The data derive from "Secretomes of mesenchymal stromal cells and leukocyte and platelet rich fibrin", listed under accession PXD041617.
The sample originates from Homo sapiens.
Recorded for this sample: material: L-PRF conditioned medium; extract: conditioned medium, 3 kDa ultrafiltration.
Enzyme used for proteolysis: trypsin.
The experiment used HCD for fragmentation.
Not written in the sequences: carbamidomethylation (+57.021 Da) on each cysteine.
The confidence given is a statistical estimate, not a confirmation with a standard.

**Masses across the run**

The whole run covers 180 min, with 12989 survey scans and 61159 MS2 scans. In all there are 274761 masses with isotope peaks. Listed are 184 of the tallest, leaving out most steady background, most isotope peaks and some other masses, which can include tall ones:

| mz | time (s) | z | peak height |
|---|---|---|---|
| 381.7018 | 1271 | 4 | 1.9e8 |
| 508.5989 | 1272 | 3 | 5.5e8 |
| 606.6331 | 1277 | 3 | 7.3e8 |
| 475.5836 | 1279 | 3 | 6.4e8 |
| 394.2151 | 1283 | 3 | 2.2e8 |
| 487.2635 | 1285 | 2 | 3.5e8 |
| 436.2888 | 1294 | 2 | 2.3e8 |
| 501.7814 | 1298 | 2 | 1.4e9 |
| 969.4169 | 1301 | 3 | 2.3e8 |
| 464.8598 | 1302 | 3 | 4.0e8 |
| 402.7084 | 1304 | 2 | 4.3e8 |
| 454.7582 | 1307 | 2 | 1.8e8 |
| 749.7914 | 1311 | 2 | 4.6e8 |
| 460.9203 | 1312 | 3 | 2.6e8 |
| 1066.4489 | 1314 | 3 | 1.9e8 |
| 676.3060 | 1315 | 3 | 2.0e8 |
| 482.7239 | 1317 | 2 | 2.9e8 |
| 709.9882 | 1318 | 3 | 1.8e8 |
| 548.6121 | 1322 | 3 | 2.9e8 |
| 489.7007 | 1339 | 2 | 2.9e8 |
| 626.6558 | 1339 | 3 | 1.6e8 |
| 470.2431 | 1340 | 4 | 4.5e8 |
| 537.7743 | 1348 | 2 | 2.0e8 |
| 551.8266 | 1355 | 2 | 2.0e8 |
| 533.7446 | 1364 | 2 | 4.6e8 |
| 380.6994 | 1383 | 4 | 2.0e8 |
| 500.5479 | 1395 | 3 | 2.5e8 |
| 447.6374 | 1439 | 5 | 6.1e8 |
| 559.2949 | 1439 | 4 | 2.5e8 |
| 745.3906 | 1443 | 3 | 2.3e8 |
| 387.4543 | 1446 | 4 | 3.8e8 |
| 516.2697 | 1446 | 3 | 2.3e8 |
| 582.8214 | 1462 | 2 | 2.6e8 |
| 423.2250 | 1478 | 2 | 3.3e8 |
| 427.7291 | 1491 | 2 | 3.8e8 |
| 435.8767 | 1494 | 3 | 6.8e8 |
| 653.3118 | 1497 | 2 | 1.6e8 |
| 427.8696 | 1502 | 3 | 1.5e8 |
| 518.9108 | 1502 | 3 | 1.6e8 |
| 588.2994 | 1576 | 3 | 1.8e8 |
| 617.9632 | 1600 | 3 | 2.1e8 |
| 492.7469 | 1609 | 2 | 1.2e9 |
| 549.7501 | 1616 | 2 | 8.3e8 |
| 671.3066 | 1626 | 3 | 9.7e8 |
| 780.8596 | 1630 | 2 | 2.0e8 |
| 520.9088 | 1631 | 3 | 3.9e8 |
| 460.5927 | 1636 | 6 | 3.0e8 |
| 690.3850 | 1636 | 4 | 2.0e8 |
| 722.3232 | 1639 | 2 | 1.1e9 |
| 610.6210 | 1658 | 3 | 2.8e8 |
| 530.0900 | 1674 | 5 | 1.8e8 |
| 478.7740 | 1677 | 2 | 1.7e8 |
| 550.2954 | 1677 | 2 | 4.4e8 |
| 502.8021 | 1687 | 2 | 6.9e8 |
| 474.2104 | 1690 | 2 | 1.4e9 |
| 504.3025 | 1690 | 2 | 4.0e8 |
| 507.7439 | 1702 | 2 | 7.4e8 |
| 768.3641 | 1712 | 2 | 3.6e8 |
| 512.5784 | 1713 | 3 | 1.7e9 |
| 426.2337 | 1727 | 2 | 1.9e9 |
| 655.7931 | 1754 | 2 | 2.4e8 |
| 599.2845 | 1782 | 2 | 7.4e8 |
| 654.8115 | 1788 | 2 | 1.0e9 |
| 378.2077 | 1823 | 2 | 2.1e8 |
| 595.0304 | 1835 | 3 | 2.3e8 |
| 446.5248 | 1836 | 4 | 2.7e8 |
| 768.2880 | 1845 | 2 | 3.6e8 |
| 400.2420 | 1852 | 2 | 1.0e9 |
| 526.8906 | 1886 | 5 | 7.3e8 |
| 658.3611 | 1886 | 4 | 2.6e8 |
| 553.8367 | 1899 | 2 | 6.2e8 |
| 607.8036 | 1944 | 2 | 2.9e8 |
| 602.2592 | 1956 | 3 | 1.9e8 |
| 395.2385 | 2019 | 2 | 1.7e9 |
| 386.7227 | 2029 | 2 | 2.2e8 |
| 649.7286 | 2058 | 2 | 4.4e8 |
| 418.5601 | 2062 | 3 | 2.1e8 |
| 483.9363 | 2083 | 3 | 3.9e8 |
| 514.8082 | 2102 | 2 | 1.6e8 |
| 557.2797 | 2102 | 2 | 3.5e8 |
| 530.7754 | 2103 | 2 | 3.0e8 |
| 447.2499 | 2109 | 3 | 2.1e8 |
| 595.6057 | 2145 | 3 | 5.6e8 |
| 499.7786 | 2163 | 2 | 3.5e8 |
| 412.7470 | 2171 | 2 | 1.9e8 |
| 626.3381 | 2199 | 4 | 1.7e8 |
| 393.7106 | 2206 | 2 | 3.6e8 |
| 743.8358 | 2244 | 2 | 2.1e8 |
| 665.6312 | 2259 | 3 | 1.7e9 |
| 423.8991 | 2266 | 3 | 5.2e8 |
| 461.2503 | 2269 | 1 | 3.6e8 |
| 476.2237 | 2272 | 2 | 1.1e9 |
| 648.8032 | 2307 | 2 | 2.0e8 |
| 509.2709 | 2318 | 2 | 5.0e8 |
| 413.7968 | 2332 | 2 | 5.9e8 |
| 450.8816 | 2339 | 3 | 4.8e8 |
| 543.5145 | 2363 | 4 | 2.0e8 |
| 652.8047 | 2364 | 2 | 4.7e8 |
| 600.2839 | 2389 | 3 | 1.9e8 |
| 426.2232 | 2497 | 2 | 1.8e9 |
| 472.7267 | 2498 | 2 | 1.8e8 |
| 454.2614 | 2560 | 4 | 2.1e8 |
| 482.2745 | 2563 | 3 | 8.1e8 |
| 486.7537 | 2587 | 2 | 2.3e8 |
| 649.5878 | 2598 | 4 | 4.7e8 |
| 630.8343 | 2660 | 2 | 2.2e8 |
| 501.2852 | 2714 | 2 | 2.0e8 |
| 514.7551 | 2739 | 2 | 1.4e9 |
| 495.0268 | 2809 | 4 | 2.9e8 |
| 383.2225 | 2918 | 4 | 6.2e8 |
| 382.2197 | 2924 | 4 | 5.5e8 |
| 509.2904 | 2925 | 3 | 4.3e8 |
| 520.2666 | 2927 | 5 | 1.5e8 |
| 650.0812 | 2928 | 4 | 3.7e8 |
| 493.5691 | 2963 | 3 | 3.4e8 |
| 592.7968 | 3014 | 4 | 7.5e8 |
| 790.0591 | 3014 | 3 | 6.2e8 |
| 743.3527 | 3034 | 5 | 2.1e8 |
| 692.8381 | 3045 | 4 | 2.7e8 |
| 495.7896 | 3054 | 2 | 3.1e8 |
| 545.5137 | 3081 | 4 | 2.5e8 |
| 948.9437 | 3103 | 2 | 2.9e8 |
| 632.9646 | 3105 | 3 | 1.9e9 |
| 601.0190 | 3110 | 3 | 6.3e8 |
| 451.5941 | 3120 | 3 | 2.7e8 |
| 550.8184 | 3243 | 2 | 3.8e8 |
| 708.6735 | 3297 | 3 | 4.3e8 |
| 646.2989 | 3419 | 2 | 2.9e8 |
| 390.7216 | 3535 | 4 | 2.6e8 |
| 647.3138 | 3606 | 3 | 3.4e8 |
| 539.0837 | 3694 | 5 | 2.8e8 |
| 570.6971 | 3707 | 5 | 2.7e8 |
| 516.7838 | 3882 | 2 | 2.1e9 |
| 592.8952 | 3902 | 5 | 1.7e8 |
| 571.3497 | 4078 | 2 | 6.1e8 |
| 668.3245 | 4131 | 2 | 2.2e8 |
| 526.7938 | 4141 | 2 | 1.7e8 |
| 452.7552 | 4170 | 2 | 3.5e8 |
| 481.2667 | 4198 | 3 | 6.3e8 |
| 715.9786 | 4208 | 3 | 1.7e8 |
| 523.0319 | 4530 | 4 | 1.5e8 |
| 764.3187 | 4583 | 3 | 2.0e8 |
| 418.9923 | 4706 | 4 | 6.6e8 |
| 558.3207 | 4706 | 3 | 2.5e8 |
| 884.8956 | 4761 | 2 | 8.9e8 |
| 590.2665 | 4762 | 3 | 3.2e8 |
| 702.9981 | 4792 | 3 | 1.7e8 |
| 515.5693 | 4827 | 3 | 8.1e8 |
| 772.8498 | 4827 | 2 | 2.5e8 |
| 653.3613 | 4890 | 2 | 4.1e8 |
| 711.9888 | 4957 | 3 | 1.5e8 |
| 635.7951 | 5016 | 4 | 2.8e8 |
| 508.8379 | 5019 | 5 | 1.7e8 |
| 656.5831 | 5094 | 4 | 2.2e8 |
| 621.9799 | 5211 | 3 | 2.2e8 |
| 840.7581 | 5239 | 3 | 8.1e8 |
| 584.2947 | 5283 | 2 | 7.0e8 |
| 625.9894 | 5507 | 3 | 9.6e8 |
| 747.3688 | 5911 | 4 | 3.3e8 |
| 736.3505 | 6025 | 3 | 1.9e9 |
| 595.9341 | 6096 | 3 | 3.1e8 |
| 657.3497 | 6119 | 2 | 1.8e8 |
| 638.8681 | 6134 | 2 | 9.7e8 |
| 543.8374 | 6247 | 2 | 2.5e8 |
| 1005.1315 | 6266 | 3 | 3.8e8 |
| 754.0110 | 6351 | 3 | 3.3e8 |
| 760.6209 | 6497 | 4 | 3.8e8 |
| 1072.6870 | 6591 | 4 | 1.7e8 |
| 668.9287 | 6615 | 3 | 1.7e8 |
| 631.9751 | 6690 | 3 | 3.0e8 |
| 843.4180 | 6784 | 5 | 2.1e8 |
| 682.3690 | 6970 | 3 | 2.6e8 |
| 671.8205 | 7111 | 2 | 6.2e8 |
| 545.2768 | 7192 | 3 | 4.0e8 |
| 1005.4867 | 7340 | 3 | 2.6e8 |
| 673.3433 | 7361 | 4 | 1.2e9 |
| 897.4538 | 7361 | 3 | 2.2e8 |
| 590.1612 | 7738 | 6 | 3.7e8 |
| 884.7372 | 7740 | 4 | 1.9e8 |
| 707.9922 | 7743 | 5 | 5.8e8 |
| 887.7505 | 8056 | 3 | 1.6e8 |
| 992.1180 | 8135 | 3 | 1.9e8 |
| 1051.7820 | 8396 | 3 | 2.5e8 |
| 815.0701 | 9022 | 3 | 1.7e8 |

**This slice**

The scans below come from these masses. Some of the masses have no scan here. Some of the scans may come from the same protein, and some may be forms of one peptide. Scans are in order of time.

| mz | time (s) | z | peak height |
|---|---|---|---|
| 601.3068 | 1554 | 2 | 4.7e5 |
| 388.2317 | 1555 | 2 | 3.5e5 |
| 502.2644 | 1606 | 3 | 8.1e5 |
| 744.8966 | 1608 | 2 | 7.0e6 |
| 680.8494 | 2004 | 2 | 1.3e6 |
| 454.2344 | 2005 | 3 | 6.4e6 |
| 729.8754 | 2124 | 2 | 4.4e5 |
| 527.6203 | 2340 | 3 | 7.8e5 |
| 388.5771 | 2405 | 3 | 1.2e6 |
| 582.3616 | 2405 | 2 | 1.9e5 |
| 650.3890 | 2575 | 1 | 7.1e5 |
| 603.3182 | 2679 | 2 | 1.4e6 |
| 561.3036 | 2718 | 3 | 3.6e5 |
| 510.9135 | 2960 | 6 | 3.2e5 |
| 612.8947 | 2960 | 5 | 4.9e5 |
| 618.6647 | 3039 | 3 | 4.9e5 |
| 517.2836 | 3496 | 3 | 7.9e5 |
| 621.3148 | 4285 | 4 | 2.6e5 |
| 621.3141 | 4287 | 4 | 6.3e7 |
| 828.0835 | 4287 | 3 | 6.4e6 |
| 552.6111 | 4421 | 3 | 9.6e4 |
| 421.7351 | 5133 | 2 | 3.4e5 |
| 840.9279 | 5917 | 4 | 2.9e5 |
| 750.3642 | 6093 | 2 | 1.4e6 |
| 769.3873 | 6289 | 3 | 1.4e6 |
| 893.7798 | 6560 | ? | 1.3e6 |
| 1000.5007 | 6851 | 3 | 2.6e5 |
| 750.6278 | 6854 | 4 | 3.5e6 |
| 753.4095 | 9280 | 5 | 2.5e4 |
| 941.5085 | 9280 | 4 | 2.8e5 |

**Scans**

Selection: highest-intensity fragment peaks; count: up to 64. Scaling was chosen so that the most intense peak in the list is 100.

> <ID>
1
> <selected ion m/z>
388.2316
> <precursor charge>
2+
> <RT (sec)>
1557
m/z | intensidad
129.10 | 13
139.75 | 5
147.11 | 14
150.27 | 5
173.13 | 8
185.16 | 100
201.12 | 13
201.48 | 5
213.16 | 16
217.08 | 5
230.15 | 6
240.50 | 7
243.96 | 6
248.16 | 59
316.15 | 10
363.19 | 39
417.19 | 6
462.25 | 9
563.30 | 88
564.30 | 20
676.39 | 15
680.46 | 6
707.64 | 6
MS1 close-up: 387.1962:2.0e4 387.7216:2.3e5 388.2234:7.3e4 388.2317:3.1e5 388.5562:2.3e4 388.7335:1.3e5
Peak labels: y1 147.11, y2 248.16, y3 363.19, y4 462.25, y5 563.30, y6 676.39, b2 213.16, y1-H2O 129.10, y2-H2O 230.15, a2 185.16, internal-TV-CO 173.13, internal-TV 201.12, internal-DT 217.08, internal-TVD 316.15
Best match: VITVDTK - confident

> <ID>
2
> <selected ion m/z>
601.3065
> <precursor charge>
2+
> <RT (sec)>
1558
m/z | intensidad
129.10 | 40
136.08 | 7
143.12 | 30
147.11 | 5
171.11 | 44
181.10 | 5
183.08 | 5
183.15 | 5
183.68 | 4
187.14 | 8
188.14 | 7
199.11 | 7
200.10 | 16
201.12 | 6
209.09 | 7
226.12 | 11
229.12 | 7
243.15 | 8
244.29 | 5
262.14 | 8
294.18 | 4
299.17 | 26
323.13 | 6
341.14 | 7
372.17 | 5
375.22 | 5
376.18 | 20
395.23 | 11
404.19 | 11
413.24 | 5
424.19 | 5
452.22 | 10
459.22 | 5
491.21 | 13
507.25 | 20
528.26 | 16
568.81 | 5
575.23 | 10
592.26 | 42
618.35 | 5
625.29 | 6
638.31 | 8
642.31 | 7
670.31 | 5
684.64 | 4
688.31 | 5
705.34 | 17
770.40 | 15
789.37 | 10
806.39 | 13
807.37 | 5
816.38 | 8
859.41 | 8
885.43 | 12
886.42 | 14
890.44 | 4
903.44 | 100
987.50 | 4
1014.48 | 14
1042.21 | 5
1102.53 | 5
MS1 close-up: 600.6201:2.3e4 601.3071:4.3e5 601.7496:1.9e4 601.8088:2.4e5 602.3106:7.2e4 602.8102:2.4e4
Peak labels: y2 262.14, y3 376.18, y4 491.21, y5 592.26, y6 705.34, y7 806.39, y8 903.44, y8++ 452.22, y10 1102.53, b2 171.11, b3 299.17, y5-NH3 575.23, y6-NH3 688.31, y7-NH3 789.37, y8-H2O 885.43, y8-NH3 886.42, y9-NH3 1014.48, y9-H2O++ 507.25, a2 143.12, internal-PT-H2O 181.10, internal-PT 199.11, internal-AQ 200.10, internal-QP 226.12, internal-NK 243.15, internal-PTIT 413.24, internal-PTITD 528.26, internal-PTITDN 642.31
Best match: VAQPTITDNKD - confident

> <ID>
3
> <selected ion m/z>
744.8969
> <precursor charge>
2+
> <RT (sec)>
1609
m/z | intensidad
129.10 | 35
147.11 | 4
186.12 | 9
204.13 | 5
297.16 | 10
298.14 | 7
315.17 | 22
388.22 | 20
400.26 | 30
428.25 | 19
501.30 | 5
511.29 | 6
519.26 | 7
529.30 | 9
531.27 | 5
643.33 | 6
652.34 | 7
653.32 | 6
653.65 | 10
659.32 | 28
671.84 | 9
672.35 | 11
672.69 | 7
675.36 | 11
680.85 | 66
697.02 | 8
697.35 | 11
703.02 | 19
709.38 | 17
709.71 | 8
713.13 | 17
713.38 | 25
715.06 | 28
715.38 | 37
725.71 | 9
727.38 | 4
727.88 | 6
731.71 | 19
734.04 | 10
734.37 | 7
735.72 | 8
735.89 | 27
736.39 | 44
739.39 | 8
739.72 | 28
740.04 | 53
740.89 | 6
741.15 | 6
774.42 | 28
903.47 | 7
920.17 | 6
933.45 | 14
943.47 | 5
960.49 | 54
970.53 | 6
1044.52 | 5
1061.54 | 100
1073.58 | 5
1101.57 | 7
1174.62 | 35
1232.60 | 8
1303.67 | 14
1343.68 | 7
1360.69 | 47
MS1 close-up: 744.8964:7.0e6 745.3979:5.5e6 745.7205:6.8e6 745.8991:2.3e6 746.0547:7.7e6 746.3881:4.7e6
Peak labels: y1 147.11, y2 204.13, y4 388.22, y5 519.26, y6 675.36, y7 774.42, y8 903.47, y9 960.49, y10 1061.54, y10++ 531.27, y11 1174.62, y12 1303.67, y12++ 652.34, y13 1360.69, y13++ 680.85, b2 186.12, b3 315.17, b4 428.25, b5 529.30, b9 970.53, b10 1101.57, b12++ 643.33, b13++ 671.84, y1-H2O 129.10, y9-NH3 943.47, y10-NH3 1044.52, b3-H2O 297.16, b3-NH3 298.14, b5-H2O 511.29, b7-H2O 697.35, a4 400.26, a5 501.30, a10 1073.58, prec-H2O++ 735.89, prec-NH3++ 736.39, b13++ isotope 672.35
Best match: KGEITGEVRMPSGK - possible; or KGELTGEVRMPSGK - possible
I/L variants: identical fragment masses.

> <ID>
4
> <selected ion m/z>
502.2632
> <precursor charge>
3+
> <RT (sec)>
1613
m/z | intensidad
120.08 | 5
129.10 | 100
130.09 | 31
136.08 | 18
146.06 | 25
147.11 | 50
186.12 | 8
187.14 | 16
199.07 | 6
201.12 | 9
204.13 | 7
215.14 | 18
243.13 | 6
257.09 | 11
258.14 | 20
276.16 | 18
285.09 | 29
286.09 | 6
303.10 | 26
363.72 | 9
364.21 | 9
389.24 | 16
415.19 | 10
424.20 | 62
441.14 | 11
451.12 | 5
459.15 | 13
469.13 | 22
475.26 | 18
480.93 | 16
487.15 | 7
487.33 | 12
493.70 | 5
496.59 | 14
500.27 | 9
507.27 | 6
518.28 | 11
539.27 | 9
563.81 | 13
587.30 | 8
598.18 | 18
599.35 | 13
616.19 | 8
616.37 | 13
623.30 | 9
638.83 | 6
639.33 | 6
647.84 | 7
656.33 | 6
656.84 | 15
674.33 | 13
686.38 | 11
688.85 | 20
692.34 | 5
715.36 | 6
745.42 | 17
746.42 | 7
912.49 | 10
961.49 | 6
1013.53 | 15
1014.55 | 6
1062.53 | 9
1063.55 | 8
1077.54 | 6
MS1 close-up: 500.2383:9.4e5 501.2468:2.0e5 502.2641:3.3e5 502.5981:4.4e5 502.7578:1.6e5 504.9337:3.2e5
Peak labels: y1 147.11, y2 204.13, y10 1077.54, y10++ 539.27, y13++ 688.85, b2 186.12, b7 715.36, y1-H2O 129.10, y1-NH3 130.09, y6-NH3 674.33, y9-CH4SO 912.49, y10-CH4SO++ 507.27, y11-NH3++ 587.30, y13-CH4SO++ 656.84, prec-CH4SO+++ 480.93, prec-NH3+++ 496.59
Best match: KGEITGEVRM(+15.99)PSGK - unlikely

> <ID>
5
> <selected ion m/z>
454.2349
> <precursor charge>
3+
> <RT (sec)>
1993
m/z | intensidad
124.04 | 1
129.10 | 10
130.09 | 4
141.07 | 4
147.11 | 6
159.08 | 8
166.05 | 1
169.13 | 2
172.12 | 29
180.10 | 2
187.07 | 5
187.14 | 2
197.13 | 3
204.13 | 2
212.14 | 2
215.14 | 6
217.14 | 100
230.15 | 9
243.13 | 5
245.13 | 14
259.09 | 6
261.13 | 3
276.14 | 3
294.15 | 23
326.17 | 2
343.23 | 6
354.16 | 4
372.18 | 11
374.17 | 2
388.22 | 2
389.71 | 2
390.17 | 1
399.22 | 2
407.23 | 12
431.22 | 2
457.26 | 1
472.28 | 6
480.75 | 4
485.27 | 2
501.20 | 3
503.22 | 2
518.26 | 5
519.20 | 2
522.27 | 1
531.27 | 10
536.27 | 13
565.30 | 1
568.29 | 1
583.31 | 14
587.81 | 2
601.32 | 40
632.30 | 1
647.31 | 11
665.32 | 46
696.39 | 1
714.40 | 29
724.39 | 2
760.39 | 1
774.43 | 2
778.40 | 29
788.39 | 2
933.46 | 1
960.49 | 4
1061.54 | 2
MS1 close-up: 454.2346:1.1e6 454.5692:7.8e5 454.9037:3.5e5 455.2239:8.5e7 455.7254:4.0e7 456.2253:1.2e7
Peak labels: y1 147.11, y2 204.13, y4 388.22, y7 774.43, y9 960.49, y9++ 480.75, y10 1061.54, y10++ 531.27, y11++ 587.81, b2 187.07, y1-H2O 129.10, y1-NH3 130.09, y10-H2O++ 522.27, a2 159.08
Best match: GEITGEVRMPSGK - possible; or GELTGEVRMPSGK - possible
I/L variants: identical fragment masses.
Likely also present: MLEEIM(+15.99)K, charge 2, m/z 455.23; its peaks: b2 245.13, y2 294.15, b3 374.17, y3 407.23, b4 503.22, y4 536.27, y5 665.32, y6 778.40

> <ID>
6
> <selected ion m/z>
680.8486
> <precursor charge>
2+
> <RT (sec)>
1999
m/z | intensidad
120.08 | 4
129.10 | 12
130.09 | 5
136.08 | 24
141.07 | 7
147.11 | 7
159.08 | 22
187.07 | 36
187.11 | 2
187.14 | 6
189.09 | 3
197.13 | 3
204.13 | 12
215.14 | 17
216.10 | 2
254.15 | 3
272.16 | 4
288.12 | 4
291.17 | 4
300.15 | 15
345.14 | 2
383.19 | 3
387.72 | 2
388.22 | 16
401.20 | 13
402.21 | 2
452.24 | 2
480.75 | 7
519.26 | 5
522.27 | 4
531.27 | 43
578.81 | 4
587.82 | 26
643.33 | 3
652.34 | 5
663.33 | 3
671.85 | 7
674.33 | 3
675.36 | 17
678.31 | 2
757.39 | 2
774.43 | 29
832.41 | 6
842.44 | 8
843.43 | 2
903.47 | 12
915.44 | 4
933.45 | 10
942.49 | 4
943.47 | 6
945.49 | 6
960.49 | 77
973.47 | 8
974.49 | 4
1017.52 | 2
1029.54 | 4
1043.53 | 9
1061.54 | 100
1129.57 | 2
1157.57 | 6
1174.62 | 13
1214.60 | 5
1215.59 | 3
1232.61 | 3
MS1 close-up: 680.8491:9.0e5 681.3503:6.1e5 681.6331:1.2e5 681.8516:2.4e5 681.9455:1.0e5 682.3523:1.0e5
Peak labels: y1 147.11, y2 204.13, y3 291.17, y4 388.22, y5 519.26, y6 675.36, y7 774.43, y7++ 387.72, y8 903.47, y8++ 452.24, y9 960.49, y9++ 480.75, y10 1061.54, y10++ 531.27, y11 1174.62, y11++ 587.82, y12++ 652.34, b2 187.07, b3 300.15, b4 401.20, b8 842.44, b9 973.47, y1-H2O 129.10, y1-NH3 130.09, y2-NH3 187.11, y9-H2O 942.49, y9-NH3 943.47, y10-H2O 1043.53, y10-H2O++ 522.27, y11-H2O++ 578.81, y12-H2O++ 643.33, b4-H2O 383.19, a2 159.08, a3 272.16, prec-H2O++ 671.85, internal-IT-CO 187.14, internal-IT-H2O 197.13, internal-IT 215.14, internal-TGE 288.12
Best match: GEITGEVRMPSGK - possible; or GELTGEVRMPSGK - possible
I/L variants: identical fragment masses.

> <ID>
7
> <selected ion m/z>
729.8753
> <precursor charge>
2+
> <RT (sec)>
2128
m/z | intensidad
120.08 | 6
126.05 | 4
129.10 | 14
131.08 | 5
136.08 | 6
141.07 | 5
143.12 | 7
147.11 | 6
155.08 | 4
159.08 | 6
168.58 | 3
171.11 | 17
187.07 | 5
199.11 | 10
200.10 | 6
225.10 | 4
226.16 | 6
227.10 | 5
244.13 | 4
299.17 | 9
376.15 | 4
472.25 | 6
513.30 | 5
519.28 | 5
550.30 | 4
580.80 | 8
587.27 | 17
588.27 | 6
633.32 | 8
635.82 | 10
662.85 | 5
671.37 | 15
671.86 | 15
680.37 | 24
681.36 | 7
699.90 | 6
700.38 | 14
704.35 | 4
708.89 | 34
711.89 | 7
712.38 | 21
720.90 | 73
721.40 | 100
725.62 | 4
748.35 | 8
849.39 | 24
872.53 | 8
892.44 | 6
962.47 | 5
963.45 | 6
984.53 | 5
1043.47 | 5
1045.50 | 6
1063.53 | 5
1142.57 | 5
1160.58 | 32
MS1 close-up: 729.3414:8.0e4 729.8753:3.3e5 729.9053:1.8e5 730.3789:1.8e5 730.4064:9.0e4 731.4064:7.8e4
Relative to scan 2, the neutral mass is about 257.14 Da heavier. Shared peaks include that scan's b2 and b3. Shifted by that mass: scan 2's y2 to 519.28 (y5 here), y3 to 633.32 (y6 here), y4 to 748.35 (y7 here), y5 to 849.39 (y8 here), y6 to 962.47 (y9 here).
Peak labels: y5 519.28, y6 633.32, y7 748.35, y8 849.39, y9 962.47, y10 1063.53, y11 1160.58, y11++ 580.80, b2 171.11, b3 299.17, y10-H2O 1045.50, y11-H2O 1142.57, y12-H2O++ 635.82, a2 143.12
Best match: VAQPTITDNKDGTV - confident

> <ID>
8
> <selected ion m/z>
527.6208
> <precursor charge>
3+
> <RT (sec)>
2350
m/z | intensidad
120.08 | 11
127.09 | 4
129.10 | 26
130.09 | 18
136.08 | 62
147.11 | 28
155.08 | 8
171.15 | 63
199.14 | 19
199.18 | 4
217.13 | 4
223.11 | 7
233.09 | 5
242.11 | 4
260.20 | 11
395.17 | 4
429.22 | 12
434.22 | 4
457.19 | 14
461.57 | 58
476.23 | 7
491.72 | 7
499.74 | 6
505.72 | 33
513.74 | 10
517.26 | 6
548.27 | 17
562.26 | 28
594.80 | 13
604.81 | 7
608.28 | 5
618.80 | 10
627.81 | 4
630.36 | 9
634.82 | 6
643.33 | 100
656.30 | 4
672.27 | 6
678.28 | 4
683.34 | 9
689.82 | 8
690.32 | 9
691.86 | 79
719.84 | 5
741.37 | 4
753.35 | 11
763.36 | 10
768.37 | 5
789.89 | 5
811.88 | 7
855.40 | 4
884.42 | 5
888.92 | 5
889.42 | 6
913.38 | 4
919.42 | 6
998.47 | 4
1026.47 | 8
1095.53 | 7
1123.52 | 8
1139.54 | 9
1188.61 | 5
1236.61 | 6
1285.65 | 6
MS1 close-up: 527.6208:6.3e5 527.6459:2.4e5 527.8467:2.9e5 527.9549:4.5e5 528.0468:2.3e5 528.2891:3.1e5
Peak labels: y1 147.11, y2 260.20, y5 630.36, y10 1188.61, y10++ 594.80, y11 1285.65, y11++ 643.33, y11+++ 429.22, y12++ 691.86, y12+++ 461.57, b2 199.14, y1-H2O 129.10, y1-NH3 130.09, y11-NH3++ 634.82, y12-NH3++ 683.34, a2 171.15, internal-PSG 242.11, internal-PSGREE 656.30
Best match: VVPPSGREEPCLLK - probable

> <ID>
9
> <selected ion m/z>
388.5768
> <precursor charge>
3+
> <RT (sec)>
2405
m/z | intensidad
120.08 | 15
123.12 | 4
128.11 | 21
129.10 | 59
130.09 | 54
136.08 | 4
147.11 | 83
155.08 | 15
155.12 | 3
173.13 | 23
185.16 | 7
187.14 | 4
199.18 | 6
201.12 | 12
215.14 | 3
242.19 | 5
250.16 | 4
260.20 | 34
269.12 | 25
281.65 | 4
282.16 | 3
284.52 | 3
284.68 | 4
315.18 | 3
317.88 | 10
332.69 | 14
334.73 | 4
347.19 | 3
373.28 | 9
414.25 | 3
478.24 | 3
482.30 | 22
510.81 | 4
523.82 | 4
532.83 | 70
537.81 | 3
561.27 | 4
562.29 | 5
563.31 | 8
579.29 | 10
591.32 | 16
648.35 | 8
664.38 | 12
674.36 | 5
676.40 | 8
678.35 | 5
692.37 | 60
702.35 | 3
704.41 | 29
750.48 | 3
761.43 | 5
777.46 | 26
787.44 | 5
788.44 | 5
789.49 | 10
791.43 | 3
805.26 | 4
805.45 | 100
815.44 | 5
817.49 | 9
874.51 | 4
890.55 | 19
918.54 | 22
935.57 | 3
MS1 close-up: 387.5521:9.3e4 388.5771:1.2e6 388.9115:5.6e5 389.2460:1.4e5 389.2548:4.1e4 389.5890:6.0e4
Peak labels: y1 147.11, y2 260.20, y3 373.28, y3++ 187.14, y6 750.48, y8++ 482.30, y9++ 532.83, b2 201.12, b4 414.25, b6 678.35, b7 791.43, y1-H2O 129.10, y1-NH3 130.09, y2-H2O 242.19, y9-H2O++ 523.82, a2 173.13, internal-TGR 315.18, Imm-Y 136.08
Best match: VTGRYTILIK - confident

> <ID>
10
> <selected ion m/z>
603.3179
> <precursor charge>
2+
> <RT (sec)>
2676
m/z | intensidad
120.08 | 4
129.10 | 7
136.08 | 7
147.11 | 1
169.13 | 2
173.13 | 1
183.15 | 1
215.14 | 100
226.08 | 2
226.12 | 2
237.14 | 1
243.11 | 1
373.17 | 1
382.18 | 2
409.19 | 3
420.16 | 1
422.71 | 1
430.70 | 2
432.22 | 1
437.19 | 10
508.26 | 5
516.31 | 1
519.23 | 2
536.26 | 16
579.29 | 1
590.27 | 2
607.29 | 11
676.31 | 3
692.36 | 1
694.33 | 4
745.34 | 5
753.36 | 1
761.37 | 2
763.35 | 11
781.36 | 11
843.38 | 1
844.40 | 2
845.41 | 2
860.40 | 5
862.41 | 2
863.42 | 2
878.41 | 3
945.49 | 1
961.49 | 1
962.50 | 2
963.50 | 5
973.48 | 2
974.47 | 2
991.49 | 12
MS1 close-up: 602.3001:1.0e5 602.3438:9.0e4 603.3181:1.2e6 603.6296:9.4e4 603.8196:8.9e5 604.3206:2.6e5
Peak labels: y2 215.14, b4 437.19, b5 536.26, b6 607.29, b7 694.33, b8 781.36, b9 878.41, b10 991.49, b4-NH3 420.16, b5-NH3 519.23, b6-NH3 590.27, b7-H2O 676.31, b8-H2O 763.35, b8-H2O++ 382.18, b9-H2O 860.40, b9-H2O++ 430.70, b10-H2O 973.48, b10-NH3 974.47, a4 409.19, a5 508.26, a8 753.36, a10 963.50, internal-HV 237.14
Best match: NGQHVASSPIPV - confident

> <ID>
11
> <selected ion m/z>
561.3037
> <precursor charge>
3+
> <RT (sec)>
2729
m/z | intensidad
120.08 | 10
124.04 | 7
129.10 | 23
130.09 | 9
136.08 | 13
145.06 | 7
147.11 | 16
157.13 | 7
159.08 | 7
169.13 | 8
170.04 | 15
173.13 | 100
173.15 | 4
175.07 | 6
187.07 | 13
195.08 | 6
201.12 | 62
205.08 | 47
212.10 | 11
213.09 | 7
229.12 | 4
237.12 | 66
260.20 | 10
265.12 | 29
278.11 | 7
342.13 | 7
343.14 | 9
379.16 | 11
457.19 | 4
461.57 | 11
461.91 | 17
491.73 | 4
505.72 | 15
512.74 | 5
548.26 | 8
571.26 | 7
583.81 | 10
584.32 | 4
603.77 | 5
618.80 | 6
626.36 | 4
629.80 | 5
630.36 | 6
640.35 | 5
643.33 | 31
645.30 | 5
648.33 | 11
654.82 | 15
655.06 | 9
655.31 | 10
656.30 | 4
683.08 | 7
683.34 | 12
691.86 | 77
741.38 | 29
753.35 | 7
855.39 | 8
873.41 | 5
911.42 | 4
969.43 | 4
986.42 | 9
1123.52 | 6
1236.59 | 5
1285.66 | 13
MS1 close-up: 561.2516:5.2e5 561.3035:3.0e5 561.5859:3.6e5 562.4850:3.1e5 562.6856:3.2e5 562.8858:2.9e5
Compared with scan 8, the neutral mass is about 101.05 Da heavier. Recurring here: that scan's y1, y2, y5, y11, y11++, y12++ and y12+++.
Peak labels: y1 147.11, y2 260.20, y5 630.36, y11 1285.66, y11++ 643.33, y12++ 691.86, y12+++ 461.57, b2 201.12, b12++ 655.31, y1-H2O 129.10, y1-NH3 130.09, a2 173.13, internal-SG 145.06, internal-PSGREE 656.30, y12+++ isotope 461.91
Best match: TVVPPSGREEPCLLK - confident

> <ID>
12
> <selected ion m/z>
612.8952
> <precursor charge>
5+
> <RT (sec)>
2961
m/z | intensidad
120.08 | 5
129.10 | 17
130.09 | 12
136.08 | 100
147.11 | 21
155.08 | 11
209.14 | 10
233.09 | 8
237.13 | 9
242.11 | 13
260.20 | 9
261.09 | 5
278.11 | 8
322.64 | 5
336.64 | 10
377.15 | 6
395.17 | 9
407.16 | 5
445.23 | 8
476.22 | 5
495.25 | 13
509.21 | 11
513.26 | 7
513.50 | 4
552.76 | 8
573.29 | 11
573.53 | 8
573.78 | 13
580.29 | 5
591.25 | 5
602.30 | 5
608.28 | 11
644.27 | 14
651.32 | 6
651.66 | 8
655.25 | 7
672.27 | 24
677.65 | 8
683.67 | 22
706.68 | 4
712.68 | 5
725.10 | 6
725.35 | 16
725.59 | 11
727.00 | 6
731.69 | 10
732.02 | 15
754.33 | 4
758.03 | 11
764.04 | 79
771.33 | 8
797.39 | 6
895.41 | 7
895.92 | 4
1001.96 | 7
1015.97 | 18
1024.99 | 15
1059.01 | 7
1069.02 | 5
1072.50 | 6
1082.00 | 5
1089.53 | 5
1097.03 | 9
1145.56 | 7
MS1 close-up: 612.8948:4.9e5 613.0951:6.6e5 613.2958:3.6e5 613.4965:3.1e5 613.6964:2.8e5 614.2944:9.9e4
Peak labels: y1 147.11, y2 260.20, y8++ 495.25, y9++ 552.76, y16+++ 602.30, y17+++ 651.32, y18++ 1024.99, y18+++ 683.67, y19+++ 712.68, y20++ 1097.03, y20+++ 731.69, y21++ 1145.56, y21+++ 764.04, b2 278.11, b3 407.16, b5 672.27, b5++ 336.64, b6 771.33, y1-H2O 129.10, y1-NH3 130.09, b2-NH3 261.09, b5-NH3 655.25, b6-NH3 754.33, a5 644.27, internal-PG 155.08, internal-HV-CO 209.14, internal-HV 237.13, internal-PGS 242.11, internal-EQH-H2O 377.15, internal-EQH 395.17, internal-NEQH 509.21, Imm-F 120.08, Imm-Y 136.08, y20+++ isotope 732.02
Best match: YNEQHVPGSPFTARVTGDDSMRMSHLK - confident

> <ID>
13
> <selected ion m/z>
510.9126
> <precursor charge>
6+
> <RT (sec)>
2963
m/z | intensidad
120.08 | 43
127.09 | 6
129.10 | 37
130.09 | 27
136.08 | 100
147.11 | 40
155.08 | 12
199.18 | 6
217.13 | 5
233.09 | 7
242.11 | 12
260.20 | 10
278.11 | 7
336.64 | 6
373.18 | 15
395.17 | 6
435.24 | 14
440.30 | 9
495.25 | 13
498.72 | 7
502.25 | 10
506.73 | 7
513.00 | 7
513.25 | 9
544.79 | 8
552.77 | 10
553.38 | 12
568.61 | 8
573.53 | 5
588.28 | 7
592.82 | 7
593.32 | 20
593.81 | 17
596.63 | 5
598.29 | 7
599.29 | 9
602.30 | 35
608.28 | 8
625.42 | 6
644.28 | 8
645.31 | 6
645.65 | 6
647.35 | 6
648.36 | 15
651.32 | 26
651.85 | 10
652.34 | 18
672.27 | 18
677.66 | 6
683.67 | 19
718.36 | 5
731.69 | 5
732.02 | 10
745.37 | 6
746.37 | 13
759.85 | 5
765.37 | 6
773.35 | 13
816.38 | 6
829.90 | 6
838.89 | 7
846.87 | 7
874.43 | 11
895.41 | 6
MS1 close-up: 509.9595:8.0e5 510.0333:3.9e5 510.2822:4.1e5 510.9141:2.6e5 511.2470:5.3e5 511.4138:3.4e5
Same neutral mass as scan 12, at another charge and at about the same time. The peaks in common include that scan's y1, y2, y8++, y9++, y16+++, y17+++, y18+++ and y20+++.
Peak labels: y1 147.11, y2 260.20, y8++ 495.25, y9++ 552.77, y15+++ 568.61, y16+++ 602.30, y17+++ 651.32, y18+++ 683.67, y20+++ 731.69, b2 278.11, b5 672.27, b5++ 336.64, b9++ 506.73, y1-H2O 129.10, y1-NH3 130.09, a5 644.28, internal-PG-CO 127.09, internal-PG 155.08, internal-PGS 242.11, internal-EQH 395.17, Imm-F 120.08, Imm-Y 136.08, y20+++ isotope 732.02
Best match: YNEQHVPGSPFTARVTGDDSMRMSHLK - probable

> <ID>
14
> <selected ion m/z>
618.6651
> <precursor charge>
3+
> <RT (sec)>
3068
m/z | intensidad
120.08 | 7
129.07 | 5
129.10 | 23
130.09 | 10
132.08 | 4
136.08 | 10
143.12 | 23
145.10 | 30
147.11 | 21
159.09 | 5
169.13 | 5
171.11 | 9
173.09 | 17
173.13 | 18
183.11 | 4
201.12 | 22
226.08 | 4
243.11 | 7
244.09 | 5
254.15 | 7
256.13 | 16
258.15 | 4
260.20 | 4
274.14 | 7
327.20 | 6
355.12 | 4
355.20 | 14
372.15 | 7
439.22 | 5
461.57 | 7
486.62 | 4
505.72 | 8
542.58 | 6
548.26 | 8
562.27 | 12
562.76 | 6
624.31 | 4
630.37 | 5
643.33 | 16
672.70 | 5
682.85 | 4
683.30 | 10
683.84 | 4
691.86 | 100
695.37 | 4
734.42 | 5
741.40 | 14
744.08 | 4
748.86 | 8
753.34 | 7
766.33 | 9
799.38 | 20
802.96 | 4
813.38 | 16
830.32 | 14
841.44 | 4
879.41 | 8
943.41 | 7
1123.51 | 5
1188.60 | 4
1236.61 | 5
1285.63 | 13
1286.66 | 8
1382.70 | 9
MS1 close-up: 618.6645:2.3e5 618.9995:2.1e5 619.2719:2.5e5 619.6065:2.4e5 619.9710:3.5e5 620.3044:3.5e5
Relative to scan 11, this peptide measures about 172.08 Da heavier. Recurring here: that scan's y1, y2, y5, y11++ and y12++.
Peak labels: y1 147.11, y2 260.20, y5 630.37, y10 1188.60, y11++ 643.33, y12 1382.70, y12++ 691.86, y13++ 741.40, y15++ 841.44, b2 173.09, b3 274.14, y1-H2O 129.10, y1-NH3 130.09, y12-H2O++ 682.85, b3-H2O 256.13, b4-H2O 355.20, a2 145.10, internal-TV-CO 173.13, internal-TV-H2O 183.11, internal-TV 201.12, internal-PPSGRE 624.31
Best match: TATVVPPSGREEPCLLK - confident

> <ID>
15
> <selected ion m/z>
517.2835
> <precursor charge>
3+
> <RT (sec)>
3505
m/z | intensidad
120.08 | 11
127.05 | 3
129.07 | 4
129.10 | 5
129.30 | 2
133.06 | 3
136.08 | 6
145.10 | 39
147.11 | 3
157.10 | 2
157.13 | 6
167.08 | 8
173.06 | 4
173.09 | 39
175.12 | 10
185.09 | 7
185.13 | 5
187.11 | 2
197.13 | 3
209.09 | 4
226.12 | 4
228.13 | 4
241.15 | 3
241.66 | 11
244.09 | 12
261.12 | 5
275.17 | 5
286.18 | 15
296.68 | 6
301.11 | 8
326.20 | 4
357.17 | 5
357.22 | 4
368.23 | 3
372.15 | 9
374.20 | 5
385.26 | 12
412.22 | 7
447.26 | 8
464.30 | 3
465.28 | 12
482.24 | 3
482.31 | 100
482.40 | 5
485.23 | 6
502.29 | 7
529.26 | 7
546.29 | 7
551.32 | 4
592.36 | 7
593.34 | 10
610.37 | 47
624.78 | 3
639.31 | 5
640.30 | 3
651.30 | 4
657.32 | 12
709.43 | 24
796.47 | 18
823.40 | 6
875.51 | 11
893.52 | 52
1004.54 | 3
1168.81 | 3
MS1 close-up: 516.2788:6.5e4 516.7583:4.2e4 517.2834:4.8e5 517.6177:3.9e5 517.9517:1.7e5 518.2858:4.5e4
Peak labels: y1 175.12, y3 385.26, y4 482.31, y4++ 241.66, y5 610.37, y6 709.43, y7 796.47, y8 893.52, y8++ 447.26, b2 173.09, b3 286.18, b6 529.26, b7 657.32, y3-NH3 368.23, y4-H2O 464.30, y4-NH3 465.28, y5-NH3 593.34, y8-H2O 875.51, y9-NH3 1004.54, y9-H2O++ 502.29, b7-H2O 639.31, b7-NH3 640.30, b9-H2O 823.40, a2 145.10, internal-AG 129.07, internal-PS-CO 157.10, internal-AL-CO 157.13, internal-PS-H2O 167.08, internal-GD 173.06, internal-PS 185.09, internal-AL 185.13, internal-SV 187.11, internal-QP 226.12, internal-VQ 228.13, internal-DQ 244.09, internal-GDQ 301.11, internal-AGDQ 372.15, internal-QPSV 412.22
Best match: TALAGDQPSVQPPLR - confident

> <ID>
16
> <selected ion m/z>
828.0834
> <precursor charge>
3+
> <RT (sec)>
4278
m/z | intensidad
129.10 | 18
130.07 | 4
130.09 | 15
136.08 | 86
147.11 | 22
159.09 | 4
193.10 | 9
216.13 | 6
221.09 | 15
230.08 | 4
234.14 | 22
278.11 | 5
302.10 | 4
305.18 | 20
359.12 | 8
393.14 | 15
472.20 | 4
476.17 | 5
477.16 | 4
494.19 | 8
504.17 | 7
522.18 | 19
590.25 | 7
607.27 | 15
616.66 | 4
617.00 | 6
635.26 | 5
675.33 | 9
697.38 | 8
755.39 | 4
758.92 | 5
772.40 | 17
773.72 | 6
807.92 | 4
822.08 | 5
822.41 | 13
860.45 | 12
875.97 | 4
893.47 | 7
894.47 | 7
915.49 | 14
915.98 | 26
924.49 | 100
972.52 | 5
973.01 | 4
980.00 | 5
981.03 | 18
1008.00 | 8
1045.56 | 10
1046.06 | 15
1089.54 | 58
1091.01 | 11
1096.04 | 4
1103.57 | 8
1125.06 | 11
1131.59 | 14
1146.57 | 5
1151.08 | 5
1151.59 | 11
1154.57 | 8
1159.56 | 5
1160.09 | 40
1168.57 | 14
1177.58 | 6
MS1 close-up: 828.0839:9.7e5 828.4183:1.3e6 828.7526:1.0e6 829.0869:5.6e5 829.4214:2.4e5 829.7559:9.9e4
Peak labels: y1 147.11, y2 234.14, y3 305.18, y7 675.33, y14++ 758.92, y16++ 875.97, y17++ 924.49, y18++ 981.03, y19++ 1045.56, y21++ 1131.59, y22++ 1160.09, b2 221.09, b3 278.11, b4 393.14, b5 522.18, b6 635.26, b20++ 1089.54, b21++ 1125.06, b22++ 1168.57, y1-H2O 129.10, y1-NH3 130.09, y2-H2O 216.13, y17-H2O++ 915.49, y17-NH3++ 915.98, y18-NH3++ 972.52, y22-H2O++ 1151.08, y22-NH3++ 1151.59, b5-H2O 504.17, b22-H2O++ 1159.56, a2 193.10, a5 494.19, a6 607.27, prec-H2O+++ 822.08, prec-NH3+++ 822.41, internal-GGD 230.08, internal-GDE 302.10, internal-GGDE 359.12, Imm-Y 136.08, y19++ isotope 1046.06
Best match: YGGDEIPFSPYRVRAVPTGDASK - confident

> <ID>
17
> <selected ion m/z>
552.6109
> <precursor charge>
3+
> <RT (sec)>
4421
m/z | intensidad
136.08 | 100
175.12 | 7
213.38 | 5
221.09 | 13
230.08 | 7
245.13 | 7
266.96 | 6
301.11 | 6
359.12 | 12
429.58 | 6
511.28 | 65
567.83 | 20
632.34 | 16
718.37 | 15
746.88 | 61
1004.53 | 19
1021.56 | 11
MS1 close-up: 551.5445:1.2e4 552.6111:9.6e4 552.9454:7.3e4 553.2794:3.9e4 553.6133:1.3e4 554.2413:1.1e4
Relative to scan 16, the neutral mass is about 826.42 Da lighter. The peaks in common include that scan's b2. Moved by the same mass, divided by the ion's charge: that scan's y17++ to 511.28 (y8++ here), y18++ to 567.83 (y9++ here), y19++ to 632.34 (y10++ here), y21++ to 718.37 (y12++ here), y22++ to 746.88 (y13++ here).
Peak labels: y1 175.12, y8 1021.56, y8++ 511.28, y9++ 567.83, y10++ 632.34, y12++ 718.37, y13++ 746.88, b2 221.09, y8-NH3 1004.53, internal-GGD 230.08, internal-PF 245.13, internal-GGDE 359.12, Imm-Y 136.08
Best match: YGGDEIPFSPYRVR - probable

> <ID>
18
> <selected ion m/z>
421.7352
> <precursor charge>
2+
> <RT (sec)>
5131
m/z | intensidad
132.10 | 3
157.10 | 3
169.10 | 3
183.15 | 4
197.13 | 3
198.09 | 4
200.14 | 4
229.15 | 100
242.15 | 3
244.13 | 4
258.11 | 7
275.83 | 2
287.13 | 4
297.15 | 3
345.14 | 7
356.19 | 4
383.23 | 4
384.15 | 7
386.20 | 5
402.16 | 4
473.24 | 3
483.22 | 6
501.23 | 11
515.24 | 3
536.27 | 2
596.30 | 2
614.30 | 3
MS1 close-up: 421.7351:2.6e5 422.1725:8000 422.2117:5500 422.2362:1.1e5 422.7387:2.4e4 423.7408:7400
Peak labels: y1 132.10, y2 229.15, b2 157.10, b3 244.13, b5 386.20, b6 501.23, b4-H2O 297.15, b6-H2O 483.22, b7-H2O 596.30, a6 473.24, internal-AAD 258.11, internal-GSAA 287.13, internal-SAAD 345.14
Best match: VGSAADIPI - confident

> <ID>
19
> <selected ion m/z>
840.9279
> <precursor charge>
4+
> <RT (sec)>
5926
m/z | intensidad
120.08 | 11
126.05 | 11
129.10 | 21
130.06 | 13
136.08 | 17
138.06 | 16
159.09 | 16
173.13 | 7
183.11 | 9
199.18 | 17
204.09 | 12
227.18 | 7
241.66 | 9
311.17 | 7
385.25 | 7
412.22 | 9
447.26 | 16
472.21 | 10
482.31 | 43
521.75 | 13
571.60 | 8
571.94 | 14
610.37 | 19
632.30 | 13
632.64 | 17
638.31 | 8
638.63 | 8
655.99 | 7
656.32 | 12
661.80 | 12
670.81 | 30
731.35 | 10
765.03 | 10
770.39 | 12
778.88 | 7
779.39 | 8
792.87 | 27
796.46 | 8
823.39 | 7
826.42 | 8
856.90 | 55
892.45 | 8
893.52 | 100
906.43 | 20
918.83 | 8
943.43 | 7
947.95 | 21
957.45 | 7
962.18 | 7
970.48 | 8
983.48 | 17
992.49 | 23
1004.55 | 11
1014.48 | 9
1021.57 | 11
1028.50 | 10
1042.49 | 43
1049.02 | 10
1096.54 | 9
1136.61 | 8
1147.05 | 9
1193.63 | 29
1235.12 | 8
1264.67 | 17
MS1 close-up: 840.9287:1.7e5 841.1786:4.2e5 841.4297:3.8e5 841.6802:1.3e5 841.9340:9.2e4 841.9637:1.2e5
Compared with scan 15, this peptide measures about 1810.85 Da heavier. The peaks in common include that scan's y3, y4, y4++, y5, y7, y8 and y8++.
Peak labels: y3 385.25, y4 482.31, y4++ 241.66, y5 610.37, y7 796.46, y8 893.52, y8++ 447.26, y9 1021.57, y10 1136.61, y11 1193.63, y12 1264.67, b8 943.43, b8++ 472.21, b9 1042.49, b9++ 521.75, b12++ 670.81, b14++ 792.87, b15++ 856.90, b15+++ 571.60, b16++ 906.43, b17+++ 638.31, b18++ 992.49, b19++ 1049.02, b23+++ 823.39, y9-NH3 1004.55, b12-H2O++ 661.80, b17-H2O++ 947.95, b18-H2O++ 983.48, internal-VPN 311.17, internal-QPSV 412.22, Imm-F 120.08, b15+++ isotope 571.94
Best match: CVRFGGEHVPNSPFQVTALAGDQPSVQPPLR - confident

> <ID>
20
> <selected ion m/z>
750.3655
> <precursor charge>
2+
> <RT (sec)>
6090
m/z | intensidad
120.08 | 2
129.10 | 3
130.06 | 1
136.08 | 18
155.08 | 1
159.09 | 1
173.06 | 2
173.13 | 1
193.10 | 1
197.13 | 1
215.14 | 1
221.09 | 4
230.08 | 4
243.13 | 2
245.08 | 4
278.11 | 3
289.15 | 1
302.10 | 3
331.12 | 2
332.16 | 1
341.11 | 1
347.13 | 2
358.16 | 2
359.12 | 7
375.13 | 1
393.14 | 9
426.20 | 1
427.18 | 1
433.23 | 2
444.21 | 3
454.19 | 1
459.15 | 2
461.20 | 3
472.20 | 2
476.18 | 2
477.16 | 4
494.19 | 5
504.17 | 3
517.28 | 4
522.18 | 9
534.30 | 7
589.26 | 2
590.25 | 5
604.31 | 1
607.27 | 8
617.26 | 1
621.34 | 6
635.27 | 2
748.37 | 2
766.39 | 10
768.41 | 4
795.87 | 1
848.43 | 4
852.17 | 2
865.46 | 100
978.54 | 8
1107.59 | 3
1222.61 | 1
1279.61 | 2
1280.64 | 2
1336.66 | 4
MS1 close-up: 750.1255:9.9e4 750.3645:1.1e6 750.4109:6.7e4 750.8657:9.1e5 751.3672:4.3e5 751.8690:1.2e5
Against scan 17, the neutral mass is about 156.09 Da lighter. Recurring here: that scan's b2. Shifted by that mass, divided by the ion's charge: scan 17's y8 to 865.46 (y7 here), y8++ to 433.23 (y7++ here).
Peak labels: y4 534.30, y5 621.34, y6 768.41, y7 865.46, y7++ 433.23, y8 978.54, y9 1107.59, y10 1222.61, y11 1279.61, y12 1336.66, b2 221.09, b3 278.11, b4 393.14, b5 522.18, b6 635.27, y4-NH3 517.28, y5-NH3 604.31, y7-NH3 848.43, b4-H2O 375.13, b5-H2O 504.17, b6-H2O 617.26, a2 193.10, a5 494.19, a6 607.27, internal-GD 173.06, internal-EI-CO 215.14, internal-GGD 230.08, internal-EI 243.13, internal-DE 245.08, internal-GDE 302.10, internal-PFS 332.16, internal-DEI 358.16, internal-GGDE 359.12, internal-PFSPYR 748.37, Imm-F 120.08, Imm-Y 136.08
Best match: YGGDEIPFSPYRV - confident

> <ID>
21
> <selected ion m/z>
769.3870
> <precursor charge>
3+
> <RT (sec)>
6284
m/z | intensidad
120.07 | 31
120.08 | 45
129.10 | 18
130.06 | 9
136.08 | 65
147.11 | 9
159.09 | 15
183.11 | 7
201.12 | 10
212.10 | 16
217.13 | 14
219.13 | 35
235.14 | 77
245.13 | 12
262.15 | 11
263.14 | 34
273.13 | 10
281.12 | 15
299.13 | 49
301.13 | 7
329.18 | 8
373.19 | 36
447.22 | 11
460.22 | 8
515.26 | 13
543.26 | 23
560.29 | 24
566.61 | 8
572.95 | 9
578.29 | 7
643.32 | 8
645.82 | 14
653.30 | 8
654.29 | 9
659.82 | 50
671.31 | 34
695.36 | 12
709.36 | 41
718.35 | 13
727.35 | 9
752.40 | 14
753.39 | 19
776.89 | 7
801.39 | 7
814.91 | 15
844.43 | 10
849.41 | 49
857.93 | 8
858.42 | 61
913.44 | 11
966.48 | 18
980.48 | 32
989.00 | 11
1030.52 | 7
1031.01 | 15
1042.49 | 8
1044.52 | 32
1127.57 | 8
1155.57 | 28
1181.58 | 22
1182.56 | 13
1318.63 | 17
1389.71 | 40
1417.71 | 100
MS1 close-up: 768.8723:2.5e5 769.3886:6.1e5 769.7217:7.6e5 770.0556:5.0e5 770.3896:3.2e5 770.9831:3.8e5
Peak labels: y1 120.07, y2 219.13, b2 263.14, b10 1181.58, b11 1318.63, b11++ 659.82, b12 1417.71, b12++ 709.36, b14++ 814.91, b15++ 858.42, b17++ 980.48, b18++ 1044.52, y2-H2O 201.12, y3-H2O 329.18, b2-H2O 245.13, b15-H2O++ 849.41, a2 235.14, a12 1389.71, internal-PN 212.10, internal-PNS-H2O 281.12, internal-PNS 299.13, internal-PFQ 373.19, internal-SPFQ 460.22, internal-PNSPF 543.26, internal-PNSPFQ 671.31, Imm-F 120.08, Imm-Y 136.08
Best match: YVICVRFGGEHVPNSPFQVT - probable

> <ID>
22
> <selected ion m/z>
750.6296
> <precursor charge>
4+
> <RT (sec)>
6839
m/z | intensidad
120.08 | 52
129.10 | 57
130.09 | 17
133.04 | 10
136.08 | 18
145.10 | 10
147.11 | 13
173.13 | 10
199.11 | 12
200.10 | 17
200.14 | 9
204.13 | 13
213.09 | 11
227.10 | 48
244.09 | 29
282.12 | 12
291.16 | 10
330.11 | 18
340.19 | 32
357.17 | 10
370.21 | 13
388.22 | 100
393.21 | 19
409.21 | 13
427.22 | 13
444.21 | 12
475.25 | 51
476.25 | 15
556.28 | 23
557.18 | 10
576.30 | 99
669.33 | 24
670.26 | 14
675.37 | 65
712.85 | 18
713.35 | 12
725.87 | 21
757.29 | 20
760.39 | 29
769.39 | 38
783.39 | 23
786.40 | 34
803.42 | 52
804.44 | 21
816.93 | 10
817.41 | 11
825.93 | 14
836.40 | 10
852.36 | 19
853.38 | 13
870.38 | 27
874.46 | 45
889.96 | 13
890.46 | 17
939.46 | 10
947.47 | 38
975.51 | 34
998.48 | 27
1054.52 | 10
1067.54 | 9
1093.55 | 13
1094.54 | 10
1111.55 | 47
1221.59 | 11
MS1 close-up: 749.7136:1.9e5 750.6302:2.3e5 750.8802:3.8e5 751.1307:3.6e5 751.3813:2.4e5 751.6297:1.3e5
Peak labels: y1 147.11, y2 204.13, y3 291.16, y4 388.22, y5 475.25, y6 576.30, y7 675.37, y8 803.42, y9 874.46, y10 975.51, y12 1221.59, b3 282.12, b5 557.18, b6 670.26, b7 757.29, b8 870.38, b9 998.48, b10 1111.55, b10++ 556.28, b12++ 669.33, b13++ 725.87, b14++ 769.39, b15++ 825.93, b16++ 889.96, b17++ 947.47, y1-H2O 129.10, y1-NH3 130.09, y4-H2O 370.21, y8-NH3 786.40, y8-H2O++ 393.21, b8-H2O 852.36, b10-H2O 1093.55, b10-NH3 1094.54, b14-H2O++ 760.39, b15-H2O++ 816.93, b15-NH3++ 817.41, b19-H2O++ 1054.52, internal-PE-CO 199.11, internal-AQ 200.10, internal-PE 227.10, internal-QD 244.09, internal-IPE 340.19, internal-IQD 357.17, internal-PEIS 427.22, internal-SIQD 444.21, Imm-C(cam) 133.04, b16++ isotope 890.46
Best match: GSHCDLSLKIPEISIQDMTAQVTSPSGK - confident

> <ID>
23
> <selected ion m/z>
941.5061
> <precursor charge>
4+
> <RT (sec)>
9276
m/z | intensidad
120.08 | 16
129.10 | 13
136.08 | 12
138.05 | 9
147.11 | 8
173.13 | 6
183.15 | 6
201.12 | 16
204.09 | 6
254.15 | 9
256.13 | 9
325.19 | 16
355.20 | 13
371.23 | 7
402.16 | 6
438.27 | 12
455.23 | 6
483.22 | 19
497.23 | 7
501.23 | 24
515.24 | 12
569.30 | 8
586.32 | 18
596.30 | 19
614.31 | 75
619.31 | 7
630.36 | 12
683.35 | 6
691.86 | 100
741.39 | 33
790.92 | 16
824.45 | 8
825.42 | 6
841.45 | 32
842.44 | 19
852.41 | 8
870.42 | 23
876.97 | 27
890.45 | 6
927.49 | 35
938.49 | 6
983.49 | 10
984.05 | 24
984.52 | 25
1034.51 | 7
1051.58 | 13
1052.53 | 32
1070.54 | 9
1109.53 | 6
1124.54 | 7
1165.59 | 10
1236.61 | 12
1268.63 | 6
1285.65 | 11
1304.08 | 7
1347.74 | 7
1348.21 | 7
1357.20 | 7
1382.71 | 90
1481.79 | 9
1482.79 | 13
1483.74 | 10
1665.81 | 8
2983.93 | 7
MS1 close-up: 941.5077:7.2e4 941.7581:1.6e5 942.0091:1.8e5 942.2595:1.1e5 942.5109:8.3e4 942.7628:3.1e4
Relative to scan 14, this peptide measures about 1909.02 Da heavier. Shared peaks include scan 14's y1, y5, y12, y12++, y13++ and y15++.
Peak labels: y1 147.11, y5 630.36, y11 1285.65, y12 1382.71, y12++ 691.86, y13 1481.79, y13++ 741.39, y14++ 790.92, y15++ 841.45, y16++ 876.97, y17++ 927.49, y18++ 984.05, b6 501.23, b7 614.31, b9 824.45, b10 938.49, b11 1051.58, b15 1483.74, y11-NH3 1268.63, y12-NH3++ 683.35, y25-NH3++ 1348.21, b6-H2O 483.22, b7-H2O 596.30, b17-H2O 1665.81, a2 129.10, a7 586.32, internal-IS-CO 173.13, internal-IS 201.12, internal-PIN 325.19, internal-ATVV 371.23, internal-IPIN 438.27, y13 isotope 1482.79
Best match: VGSAADIPINISETDLSLLTATVVPPSGREEPCLLK - probable

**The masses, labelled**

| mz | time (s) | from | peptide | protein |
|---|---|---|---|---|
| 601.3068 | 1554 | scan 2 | VAQPTITDNKD | FLNA |
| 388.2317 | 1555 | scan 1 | VITVDTK | FLNA |
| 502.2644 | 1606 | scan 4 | KGEITGEVRM(+15.99)PSGK (only a guess) | FLNA (or a close relative), if the peptide is right |
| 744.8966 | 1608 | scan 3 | KGEITGEVRMPSGK (I or L uncertain) | FLNA (or a close relative) |
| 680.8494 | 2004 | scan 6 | GEITGEVRMPSGK (I or L uncertain) | FLNA (or a close relative) |
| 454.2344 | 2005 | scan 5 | GEITGEVRMPSGK (I or L uncertain) | FLNA (or a close relative) |
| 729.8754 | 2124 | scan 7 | VAQPTITDNKDGTV | FLNA |
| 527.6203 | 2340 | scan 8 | VVPPSGREEPCLLK | FLNA |
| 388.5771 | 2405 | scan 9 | VTGRYTILIK | FLNA |
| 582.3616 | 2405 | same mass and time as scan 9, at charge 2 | VTGRYTILIK | FLNA |
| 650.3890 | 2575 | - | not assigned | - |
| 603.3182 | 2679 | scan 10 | NGQHVASSPIPV | FLNA |
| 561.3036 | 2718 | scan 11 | TVVPPSGREEPCLLK | FLNA |
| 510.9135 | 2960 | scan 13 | YNEQHVPGSPFTARVTGDDSMRMSHLK | FLNA |
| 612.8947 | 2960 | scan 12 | YNEQHVPGSPFTARVTGDDSMRMSHLK | FLNA |
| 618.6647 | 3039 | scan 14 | TATVVPPSGREEPCLLK | FLNA |
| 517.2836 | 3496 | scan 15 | TALAGDQPSVQPPLR | FLNA |
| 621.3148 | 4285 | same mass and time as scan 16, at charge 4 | YGGDEIPFSPYRVRAVPTGDASK | FLNA |
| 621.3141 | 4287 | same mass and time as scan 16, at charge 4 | YGGDEIPFSPYRVRAVPTGDASK | FLNA |
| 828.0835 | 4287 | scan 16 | YGGDEIPFSPYRVRAVPTGDASK | FLNA |
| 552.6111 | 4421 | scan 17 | YGGDEIPFSPYRVR | FLNA |
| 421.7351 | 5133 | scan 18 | VGSAADIPI | FLNA |
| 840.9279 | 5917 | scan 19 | CVRFGGEHVPNSPFQVTALAGDQPSVQPPLR | FLNA |
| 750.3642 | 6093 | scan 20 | YGGDEIPFSPYRV | FLNA |
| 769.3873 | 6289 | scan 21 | YVICVRFGGEHVPNSPFQVT | FLNA |
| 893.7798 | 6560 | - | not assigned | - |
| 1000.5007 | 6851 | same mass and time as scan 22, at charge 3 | GSHCDLSLKIPEISIQDMTAQVTSPSGK | FLNA |
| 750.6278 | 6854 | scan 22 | GSHCDLSLKIPEISIQDMTAQVTSPSGK | FLNA |
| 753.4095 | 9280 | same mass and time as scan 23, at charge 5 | VGSAADIPINISETDLSLLTATVVPPSGREEPCLLK | FLNA |
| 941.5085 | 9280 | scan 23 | VGSAADIPINISETDLSLLTATVVPPSGREEPCLLK | FLNA |

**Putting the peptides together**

- Scans 1, 2, 3, 5, 6, 7, 8, 9, 10, 11, 12, 13, 14, 15, 16, 17, 18, 19, 20, 21, 22 and 23: 20 peptides of Filamin-A (FLNA, P21333). These scans cover residues 1612-1644, 1671-1677, 1720-1753, 1801-1828, 1938-2000, 2026-2037 and 2157-2184 of its 2647 residues. 2 of the peptides could also come from a close relative. Scan 4 may belong here too.